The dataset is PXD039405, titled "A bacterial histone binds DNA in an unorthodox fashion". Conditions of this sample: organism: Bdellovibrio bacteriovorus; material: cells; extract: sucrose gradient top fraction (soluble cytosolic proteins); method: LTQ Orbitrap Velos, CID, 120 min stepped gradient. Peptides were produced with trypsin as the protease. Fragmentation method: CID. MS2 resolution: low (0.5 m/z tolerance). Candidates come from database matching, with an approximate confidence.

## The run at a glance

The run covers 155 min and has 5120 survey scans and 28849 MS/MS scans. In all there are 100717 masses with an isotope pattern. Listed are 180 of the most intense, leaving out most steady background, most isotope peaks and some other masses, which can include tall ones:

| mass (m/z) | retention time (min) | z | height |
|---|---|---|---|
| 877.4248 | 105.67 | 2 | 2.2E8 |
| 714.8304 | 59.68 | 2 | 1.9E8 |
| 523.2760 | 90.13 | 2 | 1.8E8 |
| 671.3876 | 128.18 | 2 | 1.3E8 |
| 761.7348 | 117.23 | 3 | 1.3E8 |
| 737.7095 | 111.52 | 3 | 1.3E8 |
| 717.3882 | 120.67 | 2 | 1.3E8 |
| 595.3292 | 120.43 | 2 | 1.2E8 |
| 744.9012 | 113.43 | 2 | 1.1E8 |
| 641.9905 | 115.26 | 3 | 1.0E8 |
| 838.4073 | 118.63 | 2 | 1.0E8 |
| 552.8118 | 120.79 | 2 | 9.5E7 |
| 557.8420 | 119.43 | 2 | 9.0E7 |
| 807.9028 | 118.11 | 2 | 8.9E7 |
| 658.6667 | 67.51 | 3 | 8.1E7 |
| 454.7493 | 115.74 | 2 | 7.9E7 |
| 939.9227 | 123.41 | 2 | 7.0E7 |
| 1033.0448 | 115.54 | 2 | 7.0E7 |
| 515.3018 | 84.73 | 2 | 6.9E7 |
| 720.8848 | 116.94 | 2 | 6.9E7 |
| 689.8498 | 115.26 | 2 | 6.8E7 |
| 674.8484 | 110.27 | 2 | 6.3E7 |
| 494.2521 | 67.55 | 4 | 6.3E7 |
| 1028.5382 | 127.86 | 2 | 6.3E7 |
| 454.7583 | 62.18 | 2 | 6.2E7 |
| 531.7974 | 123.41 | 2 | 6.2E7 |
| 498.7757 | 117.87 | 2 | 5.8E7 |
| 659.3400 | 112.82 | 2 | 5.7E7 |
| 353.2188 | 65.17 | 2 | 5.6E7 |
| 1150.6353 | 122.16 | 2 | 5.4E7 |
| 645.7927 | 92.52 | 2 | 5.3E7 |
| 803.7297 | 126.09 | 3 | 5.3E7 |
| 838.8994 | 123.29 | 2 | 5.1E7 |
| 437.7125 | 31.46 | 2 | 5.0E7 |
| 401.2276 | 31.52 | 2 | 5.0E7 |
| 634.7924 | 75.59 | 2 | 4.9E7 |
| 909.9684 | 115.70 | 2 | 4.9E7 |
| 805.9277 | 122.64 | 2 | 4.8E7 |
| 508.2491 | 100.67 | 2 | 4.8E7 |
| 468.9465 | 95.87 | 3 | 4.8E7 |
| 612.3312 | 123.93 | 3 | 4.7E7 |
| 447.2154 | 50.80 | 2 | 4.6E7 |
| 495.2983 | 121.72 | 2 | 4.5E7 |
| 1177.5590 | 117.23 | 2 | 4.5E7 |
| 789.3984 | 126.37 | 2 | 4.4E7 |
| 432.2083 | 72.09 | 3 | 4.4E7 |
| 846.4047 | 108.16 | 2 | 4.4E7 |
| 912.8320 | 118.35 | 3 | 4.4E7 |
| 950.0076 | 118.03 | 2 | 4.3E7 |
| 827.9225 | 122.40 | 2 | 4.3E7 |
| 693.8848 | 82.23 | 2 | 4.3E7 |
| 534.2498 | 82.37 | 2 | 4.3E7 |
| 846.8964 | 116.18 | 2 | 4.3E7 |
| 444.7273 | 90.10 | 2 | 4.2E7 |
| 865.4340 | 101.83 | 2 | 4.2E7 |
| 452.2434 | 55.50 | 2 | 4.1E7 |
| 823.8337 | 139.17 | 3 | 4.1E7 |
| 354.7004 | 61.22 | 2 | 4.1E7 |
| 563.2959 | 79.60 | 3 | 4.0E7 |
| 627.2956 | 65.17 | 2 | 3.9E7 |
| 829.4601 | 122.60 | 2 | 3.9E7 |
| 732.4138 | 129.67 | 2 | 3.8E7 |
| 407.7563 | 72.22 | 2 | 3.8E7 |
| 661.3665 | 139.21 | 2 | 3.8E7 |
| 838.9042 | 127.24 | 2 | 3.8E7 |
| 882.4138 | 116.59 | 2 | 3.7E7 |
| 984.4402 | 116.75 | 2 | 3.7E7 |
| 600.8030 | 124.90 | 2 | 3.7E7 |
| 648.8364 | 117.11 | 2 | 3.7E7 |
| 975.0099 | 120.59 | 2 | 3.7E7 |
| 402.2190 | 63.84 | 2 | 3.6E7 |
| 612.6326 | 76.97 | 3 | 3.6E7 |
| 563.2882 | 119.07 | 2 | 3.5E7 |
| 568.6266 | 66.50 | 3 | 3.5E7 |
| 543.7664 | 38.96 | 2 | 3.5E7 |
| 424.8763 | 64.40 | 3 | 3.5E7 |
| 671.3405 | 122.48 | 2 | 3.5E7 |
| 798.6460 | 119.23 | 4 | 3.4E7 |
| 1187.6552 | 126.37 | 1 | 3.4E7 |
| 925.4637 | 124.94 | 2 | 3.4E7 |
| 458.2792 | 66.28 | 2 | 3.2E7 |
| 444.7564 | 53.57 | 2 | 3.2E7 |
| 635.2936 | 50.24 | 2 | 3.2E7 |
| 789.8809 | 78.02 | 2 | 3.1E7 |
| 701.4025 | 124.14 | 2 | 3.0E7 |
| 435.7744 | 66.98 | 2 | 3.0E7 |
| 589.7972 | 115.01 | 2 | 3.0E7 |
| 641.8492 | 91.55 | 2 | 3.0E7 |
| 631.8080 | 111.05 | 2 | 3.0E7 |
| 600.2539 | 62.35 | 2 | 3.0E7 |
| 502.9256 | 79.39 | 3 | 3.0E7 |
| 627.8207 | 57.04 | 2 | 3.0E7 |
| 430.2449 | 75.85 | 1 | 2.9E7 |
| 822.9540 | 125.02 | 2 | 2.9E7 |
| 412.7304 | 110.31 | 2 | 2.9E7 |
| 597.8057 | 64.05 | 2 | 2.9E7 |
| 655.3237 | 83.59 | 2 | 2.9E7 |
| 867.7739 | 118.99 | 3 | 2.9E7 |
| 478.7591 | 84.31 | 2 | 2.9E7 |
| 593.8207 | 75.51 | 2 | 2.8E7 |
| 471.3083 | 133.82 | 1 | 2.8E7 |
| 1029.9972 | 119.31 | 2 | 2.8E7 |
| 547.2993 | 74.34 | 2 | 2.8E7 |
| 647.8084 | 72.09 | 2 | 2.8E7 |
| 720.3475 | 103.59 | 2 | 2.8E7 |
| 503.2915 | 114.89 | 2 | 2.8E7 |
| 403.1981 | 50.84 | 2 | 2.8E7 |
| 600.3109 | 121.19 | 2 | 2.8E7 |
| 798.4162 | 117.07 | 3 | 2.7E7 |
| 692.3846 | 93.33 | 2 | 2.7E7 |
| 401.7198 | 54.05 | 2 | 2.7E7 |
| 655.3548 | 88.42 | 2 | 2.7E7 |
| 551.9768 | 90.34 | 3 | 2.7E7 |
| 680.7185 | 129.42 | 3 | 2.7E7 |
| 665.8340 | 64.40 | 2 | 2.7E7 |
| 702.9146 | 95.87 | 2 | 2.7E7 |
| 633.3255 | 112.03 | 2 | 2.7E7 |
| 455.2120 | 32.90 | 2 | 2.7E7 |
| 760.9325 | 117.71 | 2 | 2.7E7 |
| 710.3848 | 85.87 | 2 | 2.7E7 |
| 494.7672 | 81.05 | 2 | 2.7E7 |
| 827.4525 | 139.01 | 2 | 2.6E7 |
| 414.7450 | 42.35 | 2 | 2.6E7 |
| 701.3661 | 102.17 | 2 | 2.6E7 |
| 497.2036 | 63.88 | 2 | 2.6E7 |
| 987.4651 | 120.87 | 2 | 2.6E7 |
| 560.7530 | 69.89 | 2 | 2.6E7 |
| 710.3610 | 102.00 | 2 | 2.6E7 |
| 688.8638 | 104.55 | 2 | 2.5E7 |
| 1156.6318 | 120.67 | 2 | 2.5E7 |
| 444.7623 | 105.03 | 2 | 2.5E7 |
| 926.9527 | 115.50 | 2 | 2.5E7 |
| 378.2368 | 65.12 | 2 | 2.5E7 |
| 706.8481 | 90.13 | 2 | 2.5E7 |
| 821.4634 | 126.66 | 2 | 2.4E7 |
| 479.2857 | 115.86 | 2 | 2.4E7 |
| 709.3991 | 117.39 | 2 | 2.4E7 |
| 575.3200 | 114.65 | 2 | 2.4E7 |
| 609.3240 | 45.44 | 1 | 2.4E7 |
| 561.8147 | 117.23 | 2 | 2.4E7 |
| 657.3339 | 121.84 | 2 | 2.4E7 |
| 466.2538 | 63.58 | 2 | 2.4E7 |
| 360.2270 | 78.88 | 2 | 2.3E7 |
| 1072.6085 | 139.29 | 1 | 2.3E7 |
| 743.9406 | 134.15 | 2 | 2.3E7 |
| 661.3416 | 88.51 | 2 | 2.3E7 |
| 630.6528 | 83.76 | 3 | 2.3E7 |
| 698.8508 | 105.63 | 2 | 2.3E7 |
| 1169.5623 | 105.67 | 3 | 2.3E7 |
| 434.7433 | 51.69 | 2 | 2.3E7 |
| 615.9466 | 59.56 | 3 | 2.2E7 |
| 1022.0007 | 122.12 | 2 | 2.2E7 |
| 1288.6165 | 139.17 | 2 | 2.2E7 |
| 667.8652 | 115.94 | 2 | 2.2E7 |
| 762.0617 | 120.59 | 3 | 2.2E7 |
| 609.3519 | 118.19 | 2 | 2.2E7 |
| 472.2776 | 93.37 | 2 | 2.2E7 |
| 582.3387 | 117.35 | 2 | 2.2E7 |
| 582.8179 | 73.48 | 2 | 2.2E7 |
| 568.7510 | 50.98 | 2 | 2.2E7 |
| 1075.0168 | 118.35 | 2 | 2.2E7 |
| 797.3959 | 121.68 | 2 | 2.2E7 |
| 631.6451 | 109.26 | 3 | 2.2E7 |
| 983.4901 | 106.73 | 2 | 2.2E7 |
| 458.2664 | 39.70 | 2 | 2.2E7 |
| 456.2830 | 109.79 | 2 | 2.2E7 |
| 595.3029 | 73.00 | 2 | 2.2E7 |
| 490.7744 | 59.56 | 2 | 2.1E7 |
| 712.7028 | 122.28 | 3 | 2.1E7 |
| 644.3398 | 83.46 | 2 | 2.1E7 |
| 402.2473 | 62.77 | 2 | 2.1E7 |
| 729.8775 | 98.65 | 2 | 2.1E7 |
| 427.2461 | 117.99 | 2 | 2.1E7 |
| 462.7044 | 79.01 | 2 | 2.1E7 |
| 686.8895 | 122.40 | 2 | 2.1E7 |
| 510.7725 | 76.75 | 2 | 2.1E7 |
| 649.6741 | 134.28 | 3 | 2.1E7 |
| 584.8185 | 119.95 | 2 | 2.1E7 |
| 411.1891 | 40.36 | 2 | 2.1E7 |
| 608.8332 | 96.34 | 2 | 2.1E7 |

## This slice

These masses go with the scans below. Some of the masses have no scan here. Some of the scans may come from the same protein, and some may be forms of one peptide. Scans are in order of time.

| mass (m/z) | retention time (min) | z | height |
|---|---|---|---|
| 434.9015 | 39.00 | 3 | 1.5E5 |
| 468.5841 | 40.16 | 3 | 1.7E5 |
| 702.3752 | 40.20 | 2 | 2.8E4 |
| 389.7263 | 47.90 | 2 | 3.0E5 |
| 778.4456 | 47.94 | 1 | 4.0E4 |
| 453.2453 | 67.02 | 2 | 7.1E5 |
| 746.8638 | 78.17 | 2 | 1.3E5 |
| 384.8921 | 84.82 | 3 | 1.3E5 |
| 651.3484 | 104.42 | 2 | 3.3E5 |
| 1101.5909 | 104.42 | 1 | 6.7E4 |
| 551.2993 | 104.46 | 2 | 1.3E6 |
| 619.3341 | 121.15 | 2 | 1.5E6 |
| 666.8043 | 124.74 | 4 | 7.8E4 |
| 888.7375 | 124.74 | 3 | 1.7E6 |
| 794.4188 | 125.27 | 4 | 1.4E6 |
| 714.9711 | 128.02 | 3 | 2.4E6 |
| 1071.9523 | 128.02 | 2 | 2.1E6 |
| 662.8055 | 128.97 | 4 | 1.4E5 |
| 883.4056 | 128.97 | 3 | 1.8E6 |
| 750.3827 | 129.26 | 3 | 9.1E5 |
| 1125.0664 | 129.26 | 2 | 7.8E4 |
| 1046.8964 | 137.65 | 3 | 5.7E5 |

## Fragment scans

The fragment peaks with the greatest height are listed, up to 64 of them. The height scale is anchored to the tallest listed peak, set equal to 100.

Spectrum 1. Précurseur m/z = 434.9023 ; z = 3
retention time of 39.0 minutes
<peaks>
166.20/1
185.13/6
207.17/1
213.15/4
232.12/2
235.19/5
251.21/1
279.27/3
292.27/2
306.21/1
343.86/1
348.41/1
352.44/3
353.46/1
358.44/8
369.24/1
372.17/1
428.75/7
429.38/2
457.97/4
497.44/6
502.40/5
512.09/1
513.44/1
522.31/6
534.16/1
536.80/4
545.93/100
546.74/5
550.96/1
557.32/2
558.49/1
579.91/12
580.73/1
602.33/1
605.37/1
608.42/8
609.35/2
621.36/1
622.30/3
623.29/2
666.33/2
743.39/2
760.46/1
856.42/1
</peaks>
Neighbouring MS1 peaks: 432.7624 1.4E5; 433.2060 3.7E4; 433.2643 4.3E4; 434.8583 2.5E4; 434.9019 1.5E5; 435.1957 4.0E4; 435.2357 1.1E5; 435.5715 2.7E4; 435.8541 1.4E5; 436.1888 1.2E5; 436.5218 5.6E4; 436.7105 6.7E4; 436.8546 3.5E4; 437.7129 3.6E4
Peak assignments: {"y2": 232.12, "y5++": 279.27, "y7": 743.39, "y8++": 428.75, "y9++": 497.44, "y10++": 545.93, "b2": 213.15}
ID: VLPHLGESTHGR
Confidence in the match: 99%

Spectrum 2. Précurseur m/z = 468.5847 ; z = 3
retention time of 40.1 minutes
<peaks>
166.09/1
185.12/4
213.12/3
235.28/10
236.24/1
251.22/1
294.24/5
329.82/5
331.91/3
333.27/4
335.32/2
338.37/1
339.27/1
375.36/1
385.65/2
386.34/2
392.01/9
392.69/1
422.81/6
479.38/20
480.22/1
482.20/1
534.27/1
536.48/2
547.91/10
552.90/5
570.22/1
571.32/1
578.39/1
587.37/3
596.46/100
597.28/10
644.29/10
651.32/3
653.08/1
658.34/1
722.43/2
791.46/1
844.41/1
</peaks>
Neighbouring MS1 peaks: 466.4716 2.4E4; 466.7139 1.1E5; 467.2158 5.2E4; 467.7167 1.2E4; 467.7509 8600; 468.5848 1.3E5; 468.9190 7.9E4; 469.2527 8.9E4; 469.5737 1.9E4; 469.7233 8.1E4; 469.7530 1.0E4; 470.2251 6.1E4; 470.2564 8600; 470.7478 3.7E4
Relative to scan 1, the neutral mass is about 101.05 Da heavier. Recurring here: scan 1's b2. Moved by the same mass, divided by the ion's charge: that scan's y2 to 333.27 (y3 here), y5++ to 329.82 (y6++ here), y8++ to 479.38 (y9++ here), y9++ to 547.91 (y10++ here), y10++ to 596.46 (y11++ here).
Peak assignments: {"y3": 333.27, "y6++": 329.82, "y8++": 422.81, "y9++": 479.38, "y10++": 547.91, "y11++": 596.46, "b2": 213.12, "y11-H2O++": 587.37, "y11-H2O+++": 392.01, "a2": 185.12, "y12-NH3++ or y12-H2O++": 644.29}
ID: VLPHLGESTHGRT
Confidence in the match: 99%

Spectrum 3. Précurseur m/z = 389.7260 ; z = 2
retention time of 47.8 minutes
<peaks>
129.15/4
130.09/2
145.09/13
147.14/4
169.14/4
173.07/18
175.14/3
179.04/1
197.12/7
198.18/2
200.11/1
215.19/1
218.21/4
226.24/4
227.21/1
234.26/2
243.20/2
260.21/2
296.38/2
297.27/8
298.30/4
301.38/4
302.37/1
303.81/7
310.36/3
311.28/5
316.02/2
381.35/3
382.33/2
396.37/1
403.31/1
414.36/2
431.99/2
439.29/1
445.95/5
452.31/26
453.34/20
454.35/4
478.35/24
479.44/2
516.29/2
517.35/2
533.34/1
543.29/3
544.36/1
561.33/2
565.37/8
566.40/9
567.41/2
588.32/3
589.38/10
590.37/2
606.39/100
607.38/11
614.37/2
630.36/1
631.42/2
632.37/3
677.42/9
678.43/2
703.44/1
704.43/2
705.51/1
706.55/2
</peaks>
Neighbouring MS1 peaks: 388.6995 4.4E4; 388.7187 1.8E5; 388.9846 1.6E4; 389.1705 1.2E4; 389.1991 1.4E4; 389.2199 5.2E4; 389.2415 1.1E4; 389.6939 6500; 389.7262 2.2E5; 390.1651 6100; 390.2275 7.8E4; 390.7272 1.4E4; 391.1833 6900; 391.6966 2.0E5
Peak assignments: {"y1": 147.14, "y2": 218.21, "y4": 478.35, "y5": 606.39, "y5++": 303.81, "y6": 677.42, "b2": 173.07, "b4": 414.36, "b5": 561.33, "b6": 632.37, "y1-H2O": 129.15, "y5-NH3": 589.38, "b5-H2O": 543.29, "a2": 145.09, "y4 iso1": 479.44, "y5-NH3 iso1": 590.37, "y5 iso1": 607.38, "y6 iso1": 678.43}
ID: TAQLFAK
Confidence in the match: 99%

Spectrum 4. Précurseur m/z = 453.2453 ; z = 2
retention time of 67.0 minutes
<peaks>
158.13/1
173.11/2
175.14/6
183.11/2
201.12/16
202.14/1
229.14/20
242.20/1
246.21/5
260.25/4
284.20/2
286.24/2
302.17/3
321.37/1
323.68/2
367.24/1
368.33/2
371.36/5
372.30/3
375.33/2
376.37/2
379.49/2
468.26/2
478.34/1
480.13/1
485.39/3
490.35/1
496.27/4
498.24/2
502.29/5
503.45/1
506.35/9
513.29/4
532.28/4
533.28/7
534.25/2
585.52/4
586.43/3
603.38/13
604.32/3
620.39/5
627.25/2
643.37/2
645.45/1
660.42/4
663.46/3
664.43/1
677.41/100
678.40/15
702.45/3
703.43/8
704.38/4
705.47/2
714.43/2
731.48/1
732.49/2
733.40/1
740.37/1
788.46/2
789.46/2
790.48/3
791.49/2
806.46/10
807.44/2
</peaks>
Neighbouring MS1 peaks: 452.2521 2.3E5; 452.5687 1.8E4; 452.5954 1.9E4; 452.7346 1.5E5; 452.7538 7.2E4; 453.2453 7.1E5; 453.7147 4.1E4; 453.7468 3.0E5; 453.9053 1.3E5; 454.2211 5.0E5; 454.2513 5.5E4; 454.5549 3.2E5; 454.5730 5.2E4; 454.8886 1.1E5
Peak assignments: {"y1": 175.14, "y2": 246.21, "y4": 506.35, "y5": 620.39, "y6": 677.41, "y7": 806.46, "b2": 229.14, "b5": 513.29, "y3-H2O": 375.33, "y5-NH3": 603.38, "y7-NH3": 789.46, "b5-NH3": 496.27, "b6-NH3": 643.37, "a2": 201.12, "a7": 703.43, "y5-NH3 iso1": 604.32, "y6 iso1": 678.40, "y7 iso1": 807.44}
ID: VEGNLFAR
Confidence in the match: 98%

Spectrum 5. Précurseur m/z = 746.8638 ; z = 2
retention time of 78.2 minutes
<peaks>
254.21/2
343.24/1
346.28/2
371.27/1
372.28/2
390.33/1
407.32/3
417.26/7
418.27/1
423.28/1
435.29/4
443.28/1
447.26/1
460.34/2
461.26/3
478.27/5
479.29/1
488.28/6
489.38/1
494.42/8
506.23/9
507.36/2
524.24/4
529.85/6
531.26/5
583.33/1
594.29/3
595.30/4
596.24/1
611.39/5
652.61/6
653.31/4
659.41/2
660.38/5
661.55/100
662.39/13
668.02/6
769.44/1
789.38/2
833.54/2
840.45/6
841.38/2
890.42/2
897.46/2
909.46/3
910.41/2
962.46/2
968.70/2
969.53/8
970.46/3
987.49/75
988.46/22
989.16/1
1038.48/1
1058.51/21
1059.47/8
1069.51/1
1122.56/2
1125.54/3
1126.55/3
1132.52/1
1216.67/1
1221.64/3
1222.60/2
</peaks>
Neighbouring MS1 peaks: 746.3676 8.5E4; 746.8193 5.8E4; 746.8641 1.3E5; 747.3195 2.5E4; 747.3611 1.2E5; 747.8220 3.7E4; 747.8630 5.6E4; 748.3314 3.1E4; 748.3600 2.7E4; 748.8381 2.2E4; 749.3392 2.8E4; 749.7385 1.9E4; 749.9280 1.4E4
Peak assignments: {"y3": 371.27, "y4": 531.26, "y5": 660.38, "y6": 789.38, "y7": 890.42, "y8": 987.49, "y8++": 494.42, "y9": 1058.51, "y9++": 529.85, "y10": 1221.64, "y10++": 611.39, "y11++": 668.02, "b4": 435.29, "b5": 506.23, "b9": 962.46, "b10": 1122.56, "y8-H2O": 969.53, "b4-H2O": 417.26, "b5-H2O": 488.28, "a4": 407.32, "a5": 478.27, "b4-H2O iso1": 418.27, "b5-H2O iso1": 489.38, "b5 iso1": 507.36, "y8 iso1": 988.46, "y9 iso1": 1059.47, "y10 iso1": 1222.60}
ID: ASLYAPTEEC[+57.0215]PVR
Confidence in the match: 99%

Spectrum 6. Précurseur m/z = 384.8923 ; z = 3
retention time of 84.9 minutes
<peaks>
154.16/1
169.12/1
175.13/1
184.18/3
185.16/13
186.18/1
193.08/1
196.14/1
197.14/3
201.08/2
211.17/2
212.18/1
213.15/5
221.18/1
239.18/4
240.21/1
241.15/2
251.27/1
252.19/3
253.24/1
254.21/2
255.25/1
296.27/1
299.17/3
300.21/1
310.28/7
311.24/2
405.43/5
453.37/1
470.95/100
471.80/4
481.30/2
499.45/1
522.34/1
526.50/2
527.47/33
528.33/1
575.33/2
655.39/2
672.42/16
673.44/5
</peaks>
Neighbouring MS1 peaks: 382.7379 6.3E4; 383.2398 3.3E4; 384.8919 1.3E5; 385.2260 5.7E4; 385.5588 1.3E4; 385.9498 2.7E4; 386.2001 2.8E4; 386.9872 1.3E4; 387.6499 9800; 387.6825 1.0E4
Peak assignments: {"y6": 672.42, "y7++": 405.43, "y8++": 470.95, "y9++": 527.47, "b2": 213.15, "b4++": 241.15, "a2": 185.16, "y6 iso1": 673.44}
ID: VIMHPPAIFK
Confidence in the match: 99%

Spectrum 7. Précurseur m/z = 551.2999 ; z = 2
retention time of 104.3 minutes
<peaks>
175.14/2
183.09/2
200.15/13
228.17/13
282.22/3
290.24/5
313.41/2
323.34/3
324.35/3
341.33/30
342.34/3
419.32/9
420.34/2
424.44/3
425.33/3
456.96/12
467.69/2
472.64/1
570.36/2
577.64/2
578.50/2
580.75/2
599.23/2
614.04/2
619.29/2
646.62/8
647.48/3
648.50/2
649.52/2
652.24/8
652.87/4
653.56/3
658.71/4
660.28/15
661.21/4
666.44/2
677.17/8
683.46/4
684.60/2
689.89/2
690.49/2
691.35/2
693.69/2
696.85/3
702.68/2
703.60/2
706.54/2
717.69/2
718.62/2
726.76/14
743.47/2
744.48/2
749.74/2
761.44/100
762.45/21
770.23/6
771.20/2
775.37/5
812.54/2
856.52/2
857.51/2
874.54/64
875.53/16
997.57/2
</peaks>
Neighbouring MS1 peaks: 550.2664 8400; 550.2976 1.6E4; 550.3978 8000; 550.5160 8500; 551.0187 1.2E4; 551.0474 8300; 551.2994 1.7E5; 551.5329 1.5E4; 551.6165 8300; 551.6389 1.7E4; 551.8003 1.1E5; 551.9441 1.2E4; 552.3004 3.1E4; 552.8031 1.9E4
Peak assignments: {"y1": 175.14, "y2": 290.24, "y3": 419.32, "y5": 660.28, "y6": 761.44, "y7": 874.54, "b2": 228.17, "b3": 341.33, "b5": 570.36, "b6": 683.46, "b7": 812.54, "y6-H2O": 743.47, "y7-H2O": 856.52, "y7-NH3": 857.51, "b3-H2O": 323.34, "b4-H2O": 424.44, "b6-NH3": 666.44, "a2": 200.15, "y3 iso1": 420.34, "y5 iso1": 661.21, "b6 iso1": 684.60, "y6 iso1": 762.45, "y7 iso1": 875.53}
ID: NLITQLEDR
Confidence in the match: 99%

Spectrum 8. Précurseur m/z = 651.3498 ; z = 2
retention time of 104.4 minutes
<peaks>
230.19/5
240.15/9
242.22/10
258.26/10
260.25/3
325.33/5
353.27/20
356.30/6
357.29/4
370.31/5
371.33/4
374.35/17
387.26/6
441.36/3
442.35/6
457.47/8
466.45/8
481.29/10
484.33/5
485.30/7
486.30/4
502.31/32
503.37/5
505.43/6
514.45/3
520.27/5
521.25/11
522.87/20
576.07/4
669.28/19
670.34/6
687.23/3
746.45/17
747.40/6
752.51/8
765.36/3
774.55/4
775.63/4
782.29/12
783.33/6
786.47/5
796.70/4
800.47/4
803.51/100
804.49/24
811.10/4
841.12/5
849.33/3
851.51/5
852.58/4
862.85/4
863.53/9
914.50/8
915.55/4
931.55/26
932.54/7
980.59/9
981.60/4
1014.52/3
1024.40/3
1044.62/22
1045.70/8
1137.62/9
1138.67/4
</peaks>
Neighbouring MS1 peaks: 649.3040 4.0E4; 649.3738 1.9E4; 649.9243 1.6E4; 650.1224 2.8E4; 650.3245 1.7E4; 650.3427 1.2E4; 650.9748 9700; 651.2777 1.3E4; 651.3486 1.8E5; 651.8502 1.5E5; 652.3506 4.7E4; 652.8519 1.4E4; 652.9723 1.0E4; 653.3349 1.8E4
Peak assignments: {"y2": 260.25, "y3": 374.35, "y4": 502.31, "y6": 746.45, "y7": 803.51, "y8": 931.55, "y9": 1044.62, "y9++": 522.87, "b2": 258.26, "b6": 687.23, "b7": 800.47, "y2-H2O": 242.22, "y3-H2O": 356.30, "y4-H2O": 484.33, "y4-NH3": 485.30, "y7-NH3": 786.47, "y8-NH3": 914.50, "b2-H2O": 240.15, "b3-H2O": 353.27, "b4-H2O": 481.29, "b6-H2O": 669.28, "b10-H2O": 1137.62, "a2": 230.19, "a9": 1014.52, "y4 iso1": 503.37, "y6 iso1": 747.40, "y7 iso1": 804.49, "y8-NH3 iso1": 915.55, "y8 iso1": 932.54, "y9 iso1": 1045.70}
ID: EQLQGMLQNLK
Confidence in the match: 99%

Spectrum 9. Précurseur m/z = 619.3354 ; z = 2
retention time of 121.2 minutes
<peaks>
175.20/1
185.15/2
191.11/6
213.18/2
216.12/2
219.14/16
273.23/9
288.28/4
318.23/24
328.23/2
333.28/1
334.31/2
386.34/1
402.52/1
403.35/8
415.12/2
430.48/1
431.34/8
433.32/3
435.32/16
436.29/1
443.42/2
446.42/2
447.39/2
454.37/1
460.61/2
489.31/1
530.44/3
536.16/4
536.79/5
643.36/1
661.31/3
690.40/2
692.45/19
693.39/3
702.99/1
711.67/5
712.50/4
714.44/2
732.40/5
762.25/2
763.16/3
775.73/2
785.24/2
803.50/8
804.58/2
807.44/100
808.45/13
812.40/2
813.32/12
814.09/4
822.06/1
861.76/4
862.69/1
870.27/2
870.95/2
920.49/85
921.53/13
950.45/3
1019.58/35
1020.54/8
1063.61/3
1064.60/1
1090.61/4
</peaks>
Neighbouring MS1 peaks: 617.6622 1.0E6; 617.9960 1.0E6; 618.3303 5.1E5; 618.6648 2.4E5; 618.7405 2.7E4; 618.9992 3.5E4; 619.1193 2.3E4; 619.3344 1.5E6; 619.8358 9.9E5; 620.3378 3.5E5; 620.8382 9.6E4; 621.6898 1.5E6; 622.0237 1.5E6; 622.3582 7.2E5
Peak assignments: {"y2": 288.28, "y3": 435.32, "y6": 692.45, "y7": 807.44, "y8": 920.49, "y9": 1019.58, "y10": 1090.61, "b2": 219.14, "b3": 318.23, "b4": 431.34, "b6": 661.31, "b7": 732.40, "b8": 803.50, "b9": 950.45, "b10": 1063.61, "y10-H2O++": 536.79, "a2": 191.11, "a4": 403.35, "y3 iso1": 436.29, "y6 iso1": 693.39, "b8 iso1": 804.58, "y7 iso1": 808.45, "y8 iso1": 921.53, "y9 iso1": 1020.54, "b10 iso1": 1064.60}
ID: FAVIDDAAFLR
Confidence in the match: 99%

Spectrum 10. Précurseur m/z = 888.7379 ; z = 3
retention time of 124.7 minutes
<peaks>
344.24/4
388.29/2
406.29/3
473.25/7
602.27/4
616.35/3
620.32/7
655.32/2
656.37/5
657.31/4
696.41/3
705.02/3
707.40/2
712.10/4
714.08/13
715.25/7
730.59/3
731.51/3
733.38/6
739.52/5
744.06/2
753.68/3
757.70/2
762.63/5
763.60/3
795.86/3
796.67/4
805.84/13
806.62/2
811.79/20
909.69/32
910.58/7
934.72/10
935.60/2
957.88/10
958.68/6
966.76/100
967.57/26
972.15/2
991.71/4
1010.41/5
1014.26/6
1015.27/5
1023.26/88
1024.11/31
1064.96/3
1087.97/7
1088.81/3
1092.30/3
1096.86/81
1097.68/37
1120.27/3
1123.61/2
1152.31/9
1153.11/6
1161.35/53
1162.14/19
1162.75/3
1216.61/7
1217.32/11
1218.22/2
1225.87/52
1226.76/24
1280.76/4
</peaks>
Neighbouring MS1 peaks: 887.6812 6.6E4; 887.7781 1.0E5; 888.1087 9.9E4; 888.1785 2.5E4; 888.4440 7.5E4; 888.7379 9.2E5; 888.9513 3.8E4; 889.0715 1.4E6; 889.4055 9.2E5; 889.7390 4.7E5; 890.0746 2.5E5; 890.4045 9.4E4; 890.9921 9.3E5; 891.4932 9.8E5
Peak assignments: {"y6": 696.41, "y8": 934.72, "y11++": 656.37, "y12++": 714.08, "y15++": 909.69, "y16++": 966.76, "y17++": 1023.26, "y18++": 1096.86, "y19++": 1161.35, "y20++": 1225.87, "b3": 344.24, "b4": 473.25, "b5": 620.32, "b6": 733.38, "b8": 1010.41, "b9": 1123.61, "y19-H2O++": 1152.31, "b5-H2O": 602.27, "b20-NH3+++ or b20-H2O+++": 805.84, "b20+++ or y20-H2O+++": 811.79, "y16-H2O++ or y16-NH3++": 957.88, "y8 iso1": 935.60}
ID: DVEEFLNYLDDM[+15.9949]DDTHRVHATI
Confidence in the match: 99%

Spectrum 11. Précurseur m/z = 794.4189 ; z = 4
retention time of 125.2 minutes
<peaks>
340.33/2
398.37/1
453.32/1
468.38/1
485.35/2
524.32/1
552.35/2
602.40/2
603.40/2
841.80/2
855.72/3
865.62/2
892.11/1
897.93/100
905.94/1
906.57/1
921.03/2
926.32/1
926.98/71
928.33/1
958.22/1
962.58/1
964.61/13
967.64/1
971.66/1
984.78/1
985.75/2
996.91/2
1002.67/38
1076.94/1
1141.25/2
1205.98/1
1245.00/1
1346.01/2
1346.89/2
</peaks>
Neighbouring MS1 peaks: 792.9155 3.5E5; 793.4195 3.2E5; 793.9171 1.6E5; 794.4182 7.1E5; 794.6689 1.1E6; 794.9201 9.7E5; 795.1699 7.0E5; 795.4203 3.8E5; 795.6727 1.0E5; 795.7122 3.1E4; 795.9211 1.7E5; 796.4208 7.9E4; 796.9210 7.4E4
Peak assignments: {"y16++": 855.72, "y21++": 1141.25, "y23+++": 841.80, "y25+++": 897.93, "y27+++": 964.61, "y28+++": 1002.67, "b5": 485.35}
ID: AVNLSPALQEDLLTGHVTAILDQGTHFEGK
Confidence in the match: 90%

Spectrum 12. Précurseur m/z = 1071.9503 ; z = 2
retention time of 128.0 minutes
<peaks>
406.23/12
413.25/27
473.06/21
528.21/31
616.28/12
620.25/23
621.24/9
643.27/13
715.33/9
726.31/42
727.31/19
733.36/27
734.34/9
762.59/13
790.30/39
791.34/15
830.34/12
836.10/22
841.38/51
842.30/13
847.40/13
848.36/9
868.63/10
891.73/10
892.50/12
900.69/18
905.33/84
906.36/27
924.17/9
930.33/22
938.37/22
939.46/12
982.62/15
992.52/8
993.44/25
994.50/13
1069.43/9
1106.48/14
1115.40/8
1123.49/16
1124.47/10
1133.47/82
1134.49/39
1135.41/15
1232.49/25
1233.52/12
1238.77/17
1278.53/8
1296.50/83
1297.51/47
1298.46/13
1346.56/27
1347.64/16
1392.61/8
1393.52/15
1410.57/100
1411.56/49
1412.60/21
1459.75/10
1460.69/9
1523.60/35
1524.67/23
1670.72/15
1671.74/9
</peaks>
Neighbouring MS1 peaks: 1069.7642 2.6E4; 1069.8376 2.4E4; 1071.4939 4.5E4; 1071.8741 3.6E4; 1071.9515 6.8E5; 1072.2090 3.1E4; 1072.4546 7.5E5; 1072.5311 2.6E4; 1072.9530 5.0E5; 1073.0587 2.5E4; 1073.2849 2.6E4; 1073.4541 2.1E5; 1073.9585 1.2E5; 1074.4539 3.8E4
Compared with scan 10, this peptide measures about 521.31 Da lighter. Shared peaks include scan 10's b4, b5, b6 and b9. Shifted by that mass, divided by the ion's charge: that scan's y8 to 413.25 (y3 here), y17++ to 762.59 (y12++ here), y18++ to 836.10 (y13++ here).
Peak assignments: {"y3": 413.25, "y4": 528.21, "y5": 643.27, "y6": 790.30, "y7": 905.33, "y9": 1133.47, "y10": 1296.50, "y11": 1410.57, "y12": 1523.60, "y12++": 762.59, "y13": 1670.72, "y13++": 836.10, "b4": 473.06, "b5": 620.25, "b6": 733.36, "b7": 847.40, "b9": 1123.49, "y9-H2O": 1115.40, "y10-H2O": 1278.53, "y11-NH3": 1393.52, "b6-H2O": 715.33, "b7-NH3": 830.34, "b8-H2O": 992.52, "b8-NH3": 993.44, "b9-NH3": 1106.48, "b5 iso1": 621.24, "b6 iso1": 734.34, "y6 iso1": 791.34, "b7 iso1": 848.36, "y7 iso1": 906.36, "b8-NH3 iso1": 994.50, "b9 iso1": 1124.47, "y9 iso1": 1134.49, "y10 iso1": 1297.51, "y11 iso1": 1411.56, "y12 iso1": 1524.67, "y13 iso1": 1671.74}
ID: DVEEFLNYLDDM[+15.9949]DDTHR
Confidence in the match: 99%

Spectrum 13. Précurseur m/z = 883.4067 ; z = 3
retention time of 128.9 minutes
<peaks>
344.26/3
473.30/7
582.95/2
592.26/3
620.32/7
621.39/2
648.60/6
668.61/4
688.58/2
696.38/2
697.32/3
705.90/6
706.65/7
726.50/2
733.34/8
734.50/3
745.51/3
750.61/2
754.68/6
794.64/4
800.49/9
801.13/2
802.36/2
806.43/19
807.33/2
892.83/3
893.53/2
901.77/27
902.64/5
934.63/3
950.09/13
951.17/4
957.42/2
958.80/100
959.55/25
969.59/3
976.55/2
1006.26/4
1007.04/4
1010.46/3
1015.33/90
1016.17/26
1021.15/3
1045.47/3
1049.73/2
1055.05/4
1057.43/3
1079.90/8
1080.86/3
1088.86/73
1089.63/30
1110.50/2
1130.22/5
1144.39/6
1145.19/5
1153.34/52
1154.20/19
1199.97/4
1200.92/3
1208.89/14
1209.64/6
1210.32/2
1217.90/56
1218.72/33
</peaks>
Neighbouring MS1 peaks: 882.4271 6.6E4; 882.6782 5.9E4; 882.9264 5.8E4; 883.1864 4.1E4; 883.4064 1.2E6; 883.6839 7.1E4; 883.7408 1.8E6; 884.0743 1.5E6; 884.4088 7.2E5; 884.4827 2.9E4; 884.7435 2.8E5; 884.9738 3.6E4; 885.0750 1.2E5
Against scan 10, this peptide measures about 15.99 Da lighter. The peaks in common include scan 10's b3, b4, b5, b6, b8, y6 and y8. Moved by the same mass, divided by the ion's charge: scan 10's y11++ to 648.60, y12++ to 705.90, y15++ to 901.77, y16++ to 958.80, y17++ to 1015.33.
Peak assignments: {"y6": 696.38, "y8": 934.63, "y9": 1049.73, "y11++": 648.60, "y12++": 705.90, "y15++": 901.77, "y16++": 958.80, "y17++": 1015.33, "y18++": 1088.86, "y19++": 1153.34, "y20++": 1217.90, "b3": 344.26, "b4": 473.30, "b5": 620.32, "b6": 733.34, "b8": 1010.46, "b13++": 800.49, "b17++": 1055.05, "b20+++ or y20-H2O+++": 806.43, "b20++ or y20-H2O++": 1208.89, "b5 iso1": 621.39, "b6 iso1": 734.50}
ID: DVEEFLNYLDDMDDTHRVHATI
Confidence in the match: 99%

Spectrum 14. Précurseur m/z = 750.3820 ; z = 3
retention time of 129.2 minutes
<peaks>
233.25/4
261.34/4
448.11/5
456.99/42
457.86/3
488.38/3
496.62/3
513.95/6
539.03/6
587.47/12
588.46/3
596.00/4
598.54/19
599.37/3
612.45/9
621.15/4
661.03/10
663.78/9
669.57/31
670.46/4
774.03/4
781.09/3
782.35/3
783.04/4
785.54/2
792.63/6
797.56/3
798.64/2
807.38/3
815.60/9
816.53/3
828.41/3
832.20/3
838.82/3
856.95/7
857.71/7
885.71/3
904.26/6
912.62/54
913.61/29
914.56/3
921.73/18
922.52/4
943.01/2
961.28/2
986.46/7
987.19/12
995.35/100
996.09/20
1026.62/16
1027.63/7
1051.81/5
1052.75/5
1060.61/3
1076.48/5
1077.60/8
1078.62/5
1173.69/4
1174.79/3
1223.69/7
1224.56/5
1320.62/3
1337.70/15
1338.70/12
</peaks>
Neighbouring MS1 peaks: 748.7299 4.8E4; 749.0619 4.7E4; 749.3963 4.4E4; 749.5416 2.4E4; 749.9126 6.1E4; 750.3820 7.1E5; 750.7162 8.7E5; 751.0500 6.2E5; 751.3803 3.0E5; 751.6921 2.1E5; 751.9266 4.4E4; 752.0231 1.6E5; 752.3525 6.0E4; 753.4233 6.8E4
Peak assignments: {"y4": 488.38, "y5": 587.47, "y7": 815.60, "y8": 912.62, "y8++": 456.99, "y9": 1026.62, "y9++": 513.95, "y10": 1173.69, "y13++": 792.63, "y14++": 856.95, "y15++": 921.73, "y16++": 995.35, "y16+++": 663.78, "y17++": 1051.81, "b2": 261.34, "b8": 1076.48, "b9": 1223.69, "b9++": 612.45, "b10": 1337.70, "b10++": 669.57, "b12++": 782.35, "b13++": 832.20, "y7-H2O": 797.56, "b10-NH3": 1320.62, "a2": 233.25, "y5 iso1": 588.46, "y7 iso1": 816.53, "y8 iso1": 913.61, "y9 iso1": 1027.63, "y10 iso1": 1174.79, "b9 iso1": 1224.56, "b10 iso1": 1338.70}
ID: FLFEESHWFNPEVVEVLK
Confidence in the match: 99%

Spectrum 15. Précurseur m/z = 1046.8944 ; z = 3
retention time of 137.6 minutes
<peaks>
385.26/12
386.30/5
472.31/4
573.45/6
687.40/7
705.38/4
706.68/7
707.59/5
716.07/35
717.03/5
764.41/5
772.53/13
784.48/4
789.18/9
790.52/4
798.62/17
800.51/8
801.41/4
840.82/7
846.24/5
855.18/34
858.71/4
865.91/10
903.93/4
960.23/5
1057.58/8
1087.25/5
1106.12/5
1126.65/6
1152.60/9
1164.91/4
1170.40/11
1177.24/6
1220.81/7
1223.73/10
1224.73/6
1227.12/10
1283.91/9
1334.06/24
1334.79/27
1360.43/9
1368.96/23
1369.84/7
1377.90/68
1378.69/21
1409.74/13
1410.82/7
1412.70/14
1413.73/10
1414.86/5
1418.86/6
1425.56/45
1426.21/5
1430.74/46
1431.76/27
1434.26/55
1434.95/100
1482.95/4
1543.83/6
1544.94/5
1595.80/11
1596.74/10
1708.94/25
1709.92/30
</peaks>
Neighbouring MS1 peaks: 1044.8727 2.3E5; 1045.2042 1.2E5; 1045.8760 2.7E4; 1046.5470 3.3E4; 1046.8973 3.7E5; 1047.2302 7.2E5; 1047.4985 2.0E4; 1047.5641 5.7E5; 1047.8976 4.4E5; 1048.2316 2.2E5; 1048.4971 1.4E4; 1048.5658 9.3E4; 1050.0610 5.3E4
Peak assignments: {"y3": 385.26, "y4": 472.31, "y5": 573.45, "y6": 687.40, "y7": 800.51, "y9": 1057.58, "y12": 1430.74, "y12++": 716.07, "y13": 1543.83, "y13++": 772.53, "y14++": 865.91, "b11": 1152.60, "b12": 1223.73, "b13": 1409.74, "b13++": 705.38, "b14": 1595.80, "b14++": 798.62, "b15": 1708.94, "b15++": 855.18, "b17++": 960.23, "b20++": 1170.40, "b21++": 1227.12, "b22++": 1283.91, "b23++": 1334.06, "b24++": 1377.90, "b25++": 1434.26, "b26++": 1482.95, "y12-H2O": 1412.70, "b7-H2O": 790.52, "b24-H2O++": 1368.96, "y7 iso1": 801.41, "b12 iso1": 1224.73, "b13 iso1": 1410.82, "y12 iso1": 1431.76, "y13 iso1": 1544.94, "b14 iso1": 1596.74, "b15 iso1": 1709.92}
ID: ITELLTHSSGLAWWLPLYQEINTSLPR
Confidence in the match: 99%

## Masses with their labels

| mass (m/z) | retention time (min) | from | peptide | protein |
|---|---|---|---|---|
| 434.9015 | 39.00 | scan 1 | VLPHLGESTHGR | chey |
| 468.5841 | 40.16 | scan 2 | VLPHLGESTHGRT | chey |
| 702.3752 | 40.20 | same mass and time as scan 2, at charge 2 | VLPHLGESTHGRT | chey |
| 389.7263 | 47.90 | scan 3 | TAQLFAK | D-alanyl-D-alanine carboxypeptidease, putative (Q6MLQ6) |
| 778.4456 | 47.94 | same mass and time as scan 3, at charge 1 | TAQLFAK | D-alanyl-D-alanine carboxypeptidease, putative (Q6MLQ6) |
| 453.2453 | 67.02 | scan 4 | VEGNLFAR | Cell shape determination protein CcmA (Q6MGM1) |
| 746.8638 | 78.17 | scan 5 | ASLYAPTEEC[+57.0215]PVR | D-alanyl-D-alanine carboxypeptidease, putative (Q6MLQ6) |
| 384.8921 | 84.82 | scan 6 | VIMHPPAIFK | Cell shape determination protein CcmA (Q6MGM1) |
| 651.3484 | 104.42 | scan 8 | EQLQGMLQNLK | D-alanyl-D-alanine carboxypeptidease, putative (Q6MLQ6) |
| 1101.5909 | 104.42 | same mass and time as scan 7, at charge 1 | NLITQLEDR | D-alanyl-D-alanine carboxypeptidease, putative (Q6MLQ6) |
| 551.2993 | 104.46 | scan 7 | NLITQLEDR | D-alanyl-D-alanine carboxypeptidease, putative (Q6MLQ6) |
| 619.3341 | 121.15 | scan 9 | FAVIDDAAFLR | chey |
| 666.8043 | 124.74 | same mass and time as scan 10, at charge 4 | DVEEFLNYLDDM[+15.9949]DDTHRVHATI | Bd1964 |
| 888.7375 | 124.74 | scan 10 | DVEEFLNYLDDM[+15.9949]DDTHRVHATI | Bd1964 |
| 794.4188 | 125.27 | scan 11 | AVNLSPALQEDLLTGHVTAILDQGTHFEGK | Cell shape determination protein CcmA (Q6MGM1) |
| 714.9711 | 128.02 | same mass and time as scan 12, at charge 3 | DVEEFLNYLDDM[+15.9949]DDTHR | Bd1964 |
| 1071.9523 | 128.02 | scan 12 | DVEEFLNYLDDM[+15.9949]DDTHR | Bd1964 |
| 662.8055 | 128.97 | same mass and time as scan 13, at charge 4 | DVEEFLNYLDDMDDTHRVHATI | Bd1964 |
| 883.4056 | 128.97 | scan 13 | DVEEFLNYLDDMDDTHRVHATI | Bd1964 |
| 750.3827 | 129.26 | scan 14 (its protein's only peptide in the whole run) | FLFEESHWFNPEVVEVLK | Mechanosensitive ion channel protein MscS (Q6MJS4) (rests on one peptide) |
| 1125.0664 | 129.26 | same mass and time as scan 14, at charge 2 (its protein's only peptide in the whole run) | FLFEESHWFNPEVVEVLK | Mechanosensitive ion channel protein MscS (Q6MJS4) (rests on one peptide) |
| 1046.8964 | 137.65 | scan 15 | ITELLTHSSGLAWWLPLYQEINTSLPR | D-alanyl-D-alanine carboxypeptidease, putative (Q6MLQ6) |

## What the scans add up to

- Scans 1, 2 and 9: 3 peptides of Response regulator (chey, Q68VD5). These scans cover residues 5-15 and 118-130 of its 130 residues.
- Scans 3, 5, 7, 8 and 15: 5 peptides of D-alanyl-D-alanine carboxypeptidease, putative (Bd1951, Q6MLQ6). These scans cover residues 9-17, 92-118, 123-133, 191-203 and 258-264 of its 353 residues.
- Scans 4, 6 and 11: 3 peptides of Cell shape determination protein CcmA (Bd3904, Q6MGM1). These scans cover residues 2-31, 77-84 and 87-96 of its 121 residues.
- Scans 10, 12 and 13: 2 peptides of Probable transcriptional regulatory protein Bd1964 (Bd1964, P62033). These scans cover residues 211-232 of its 232 residues.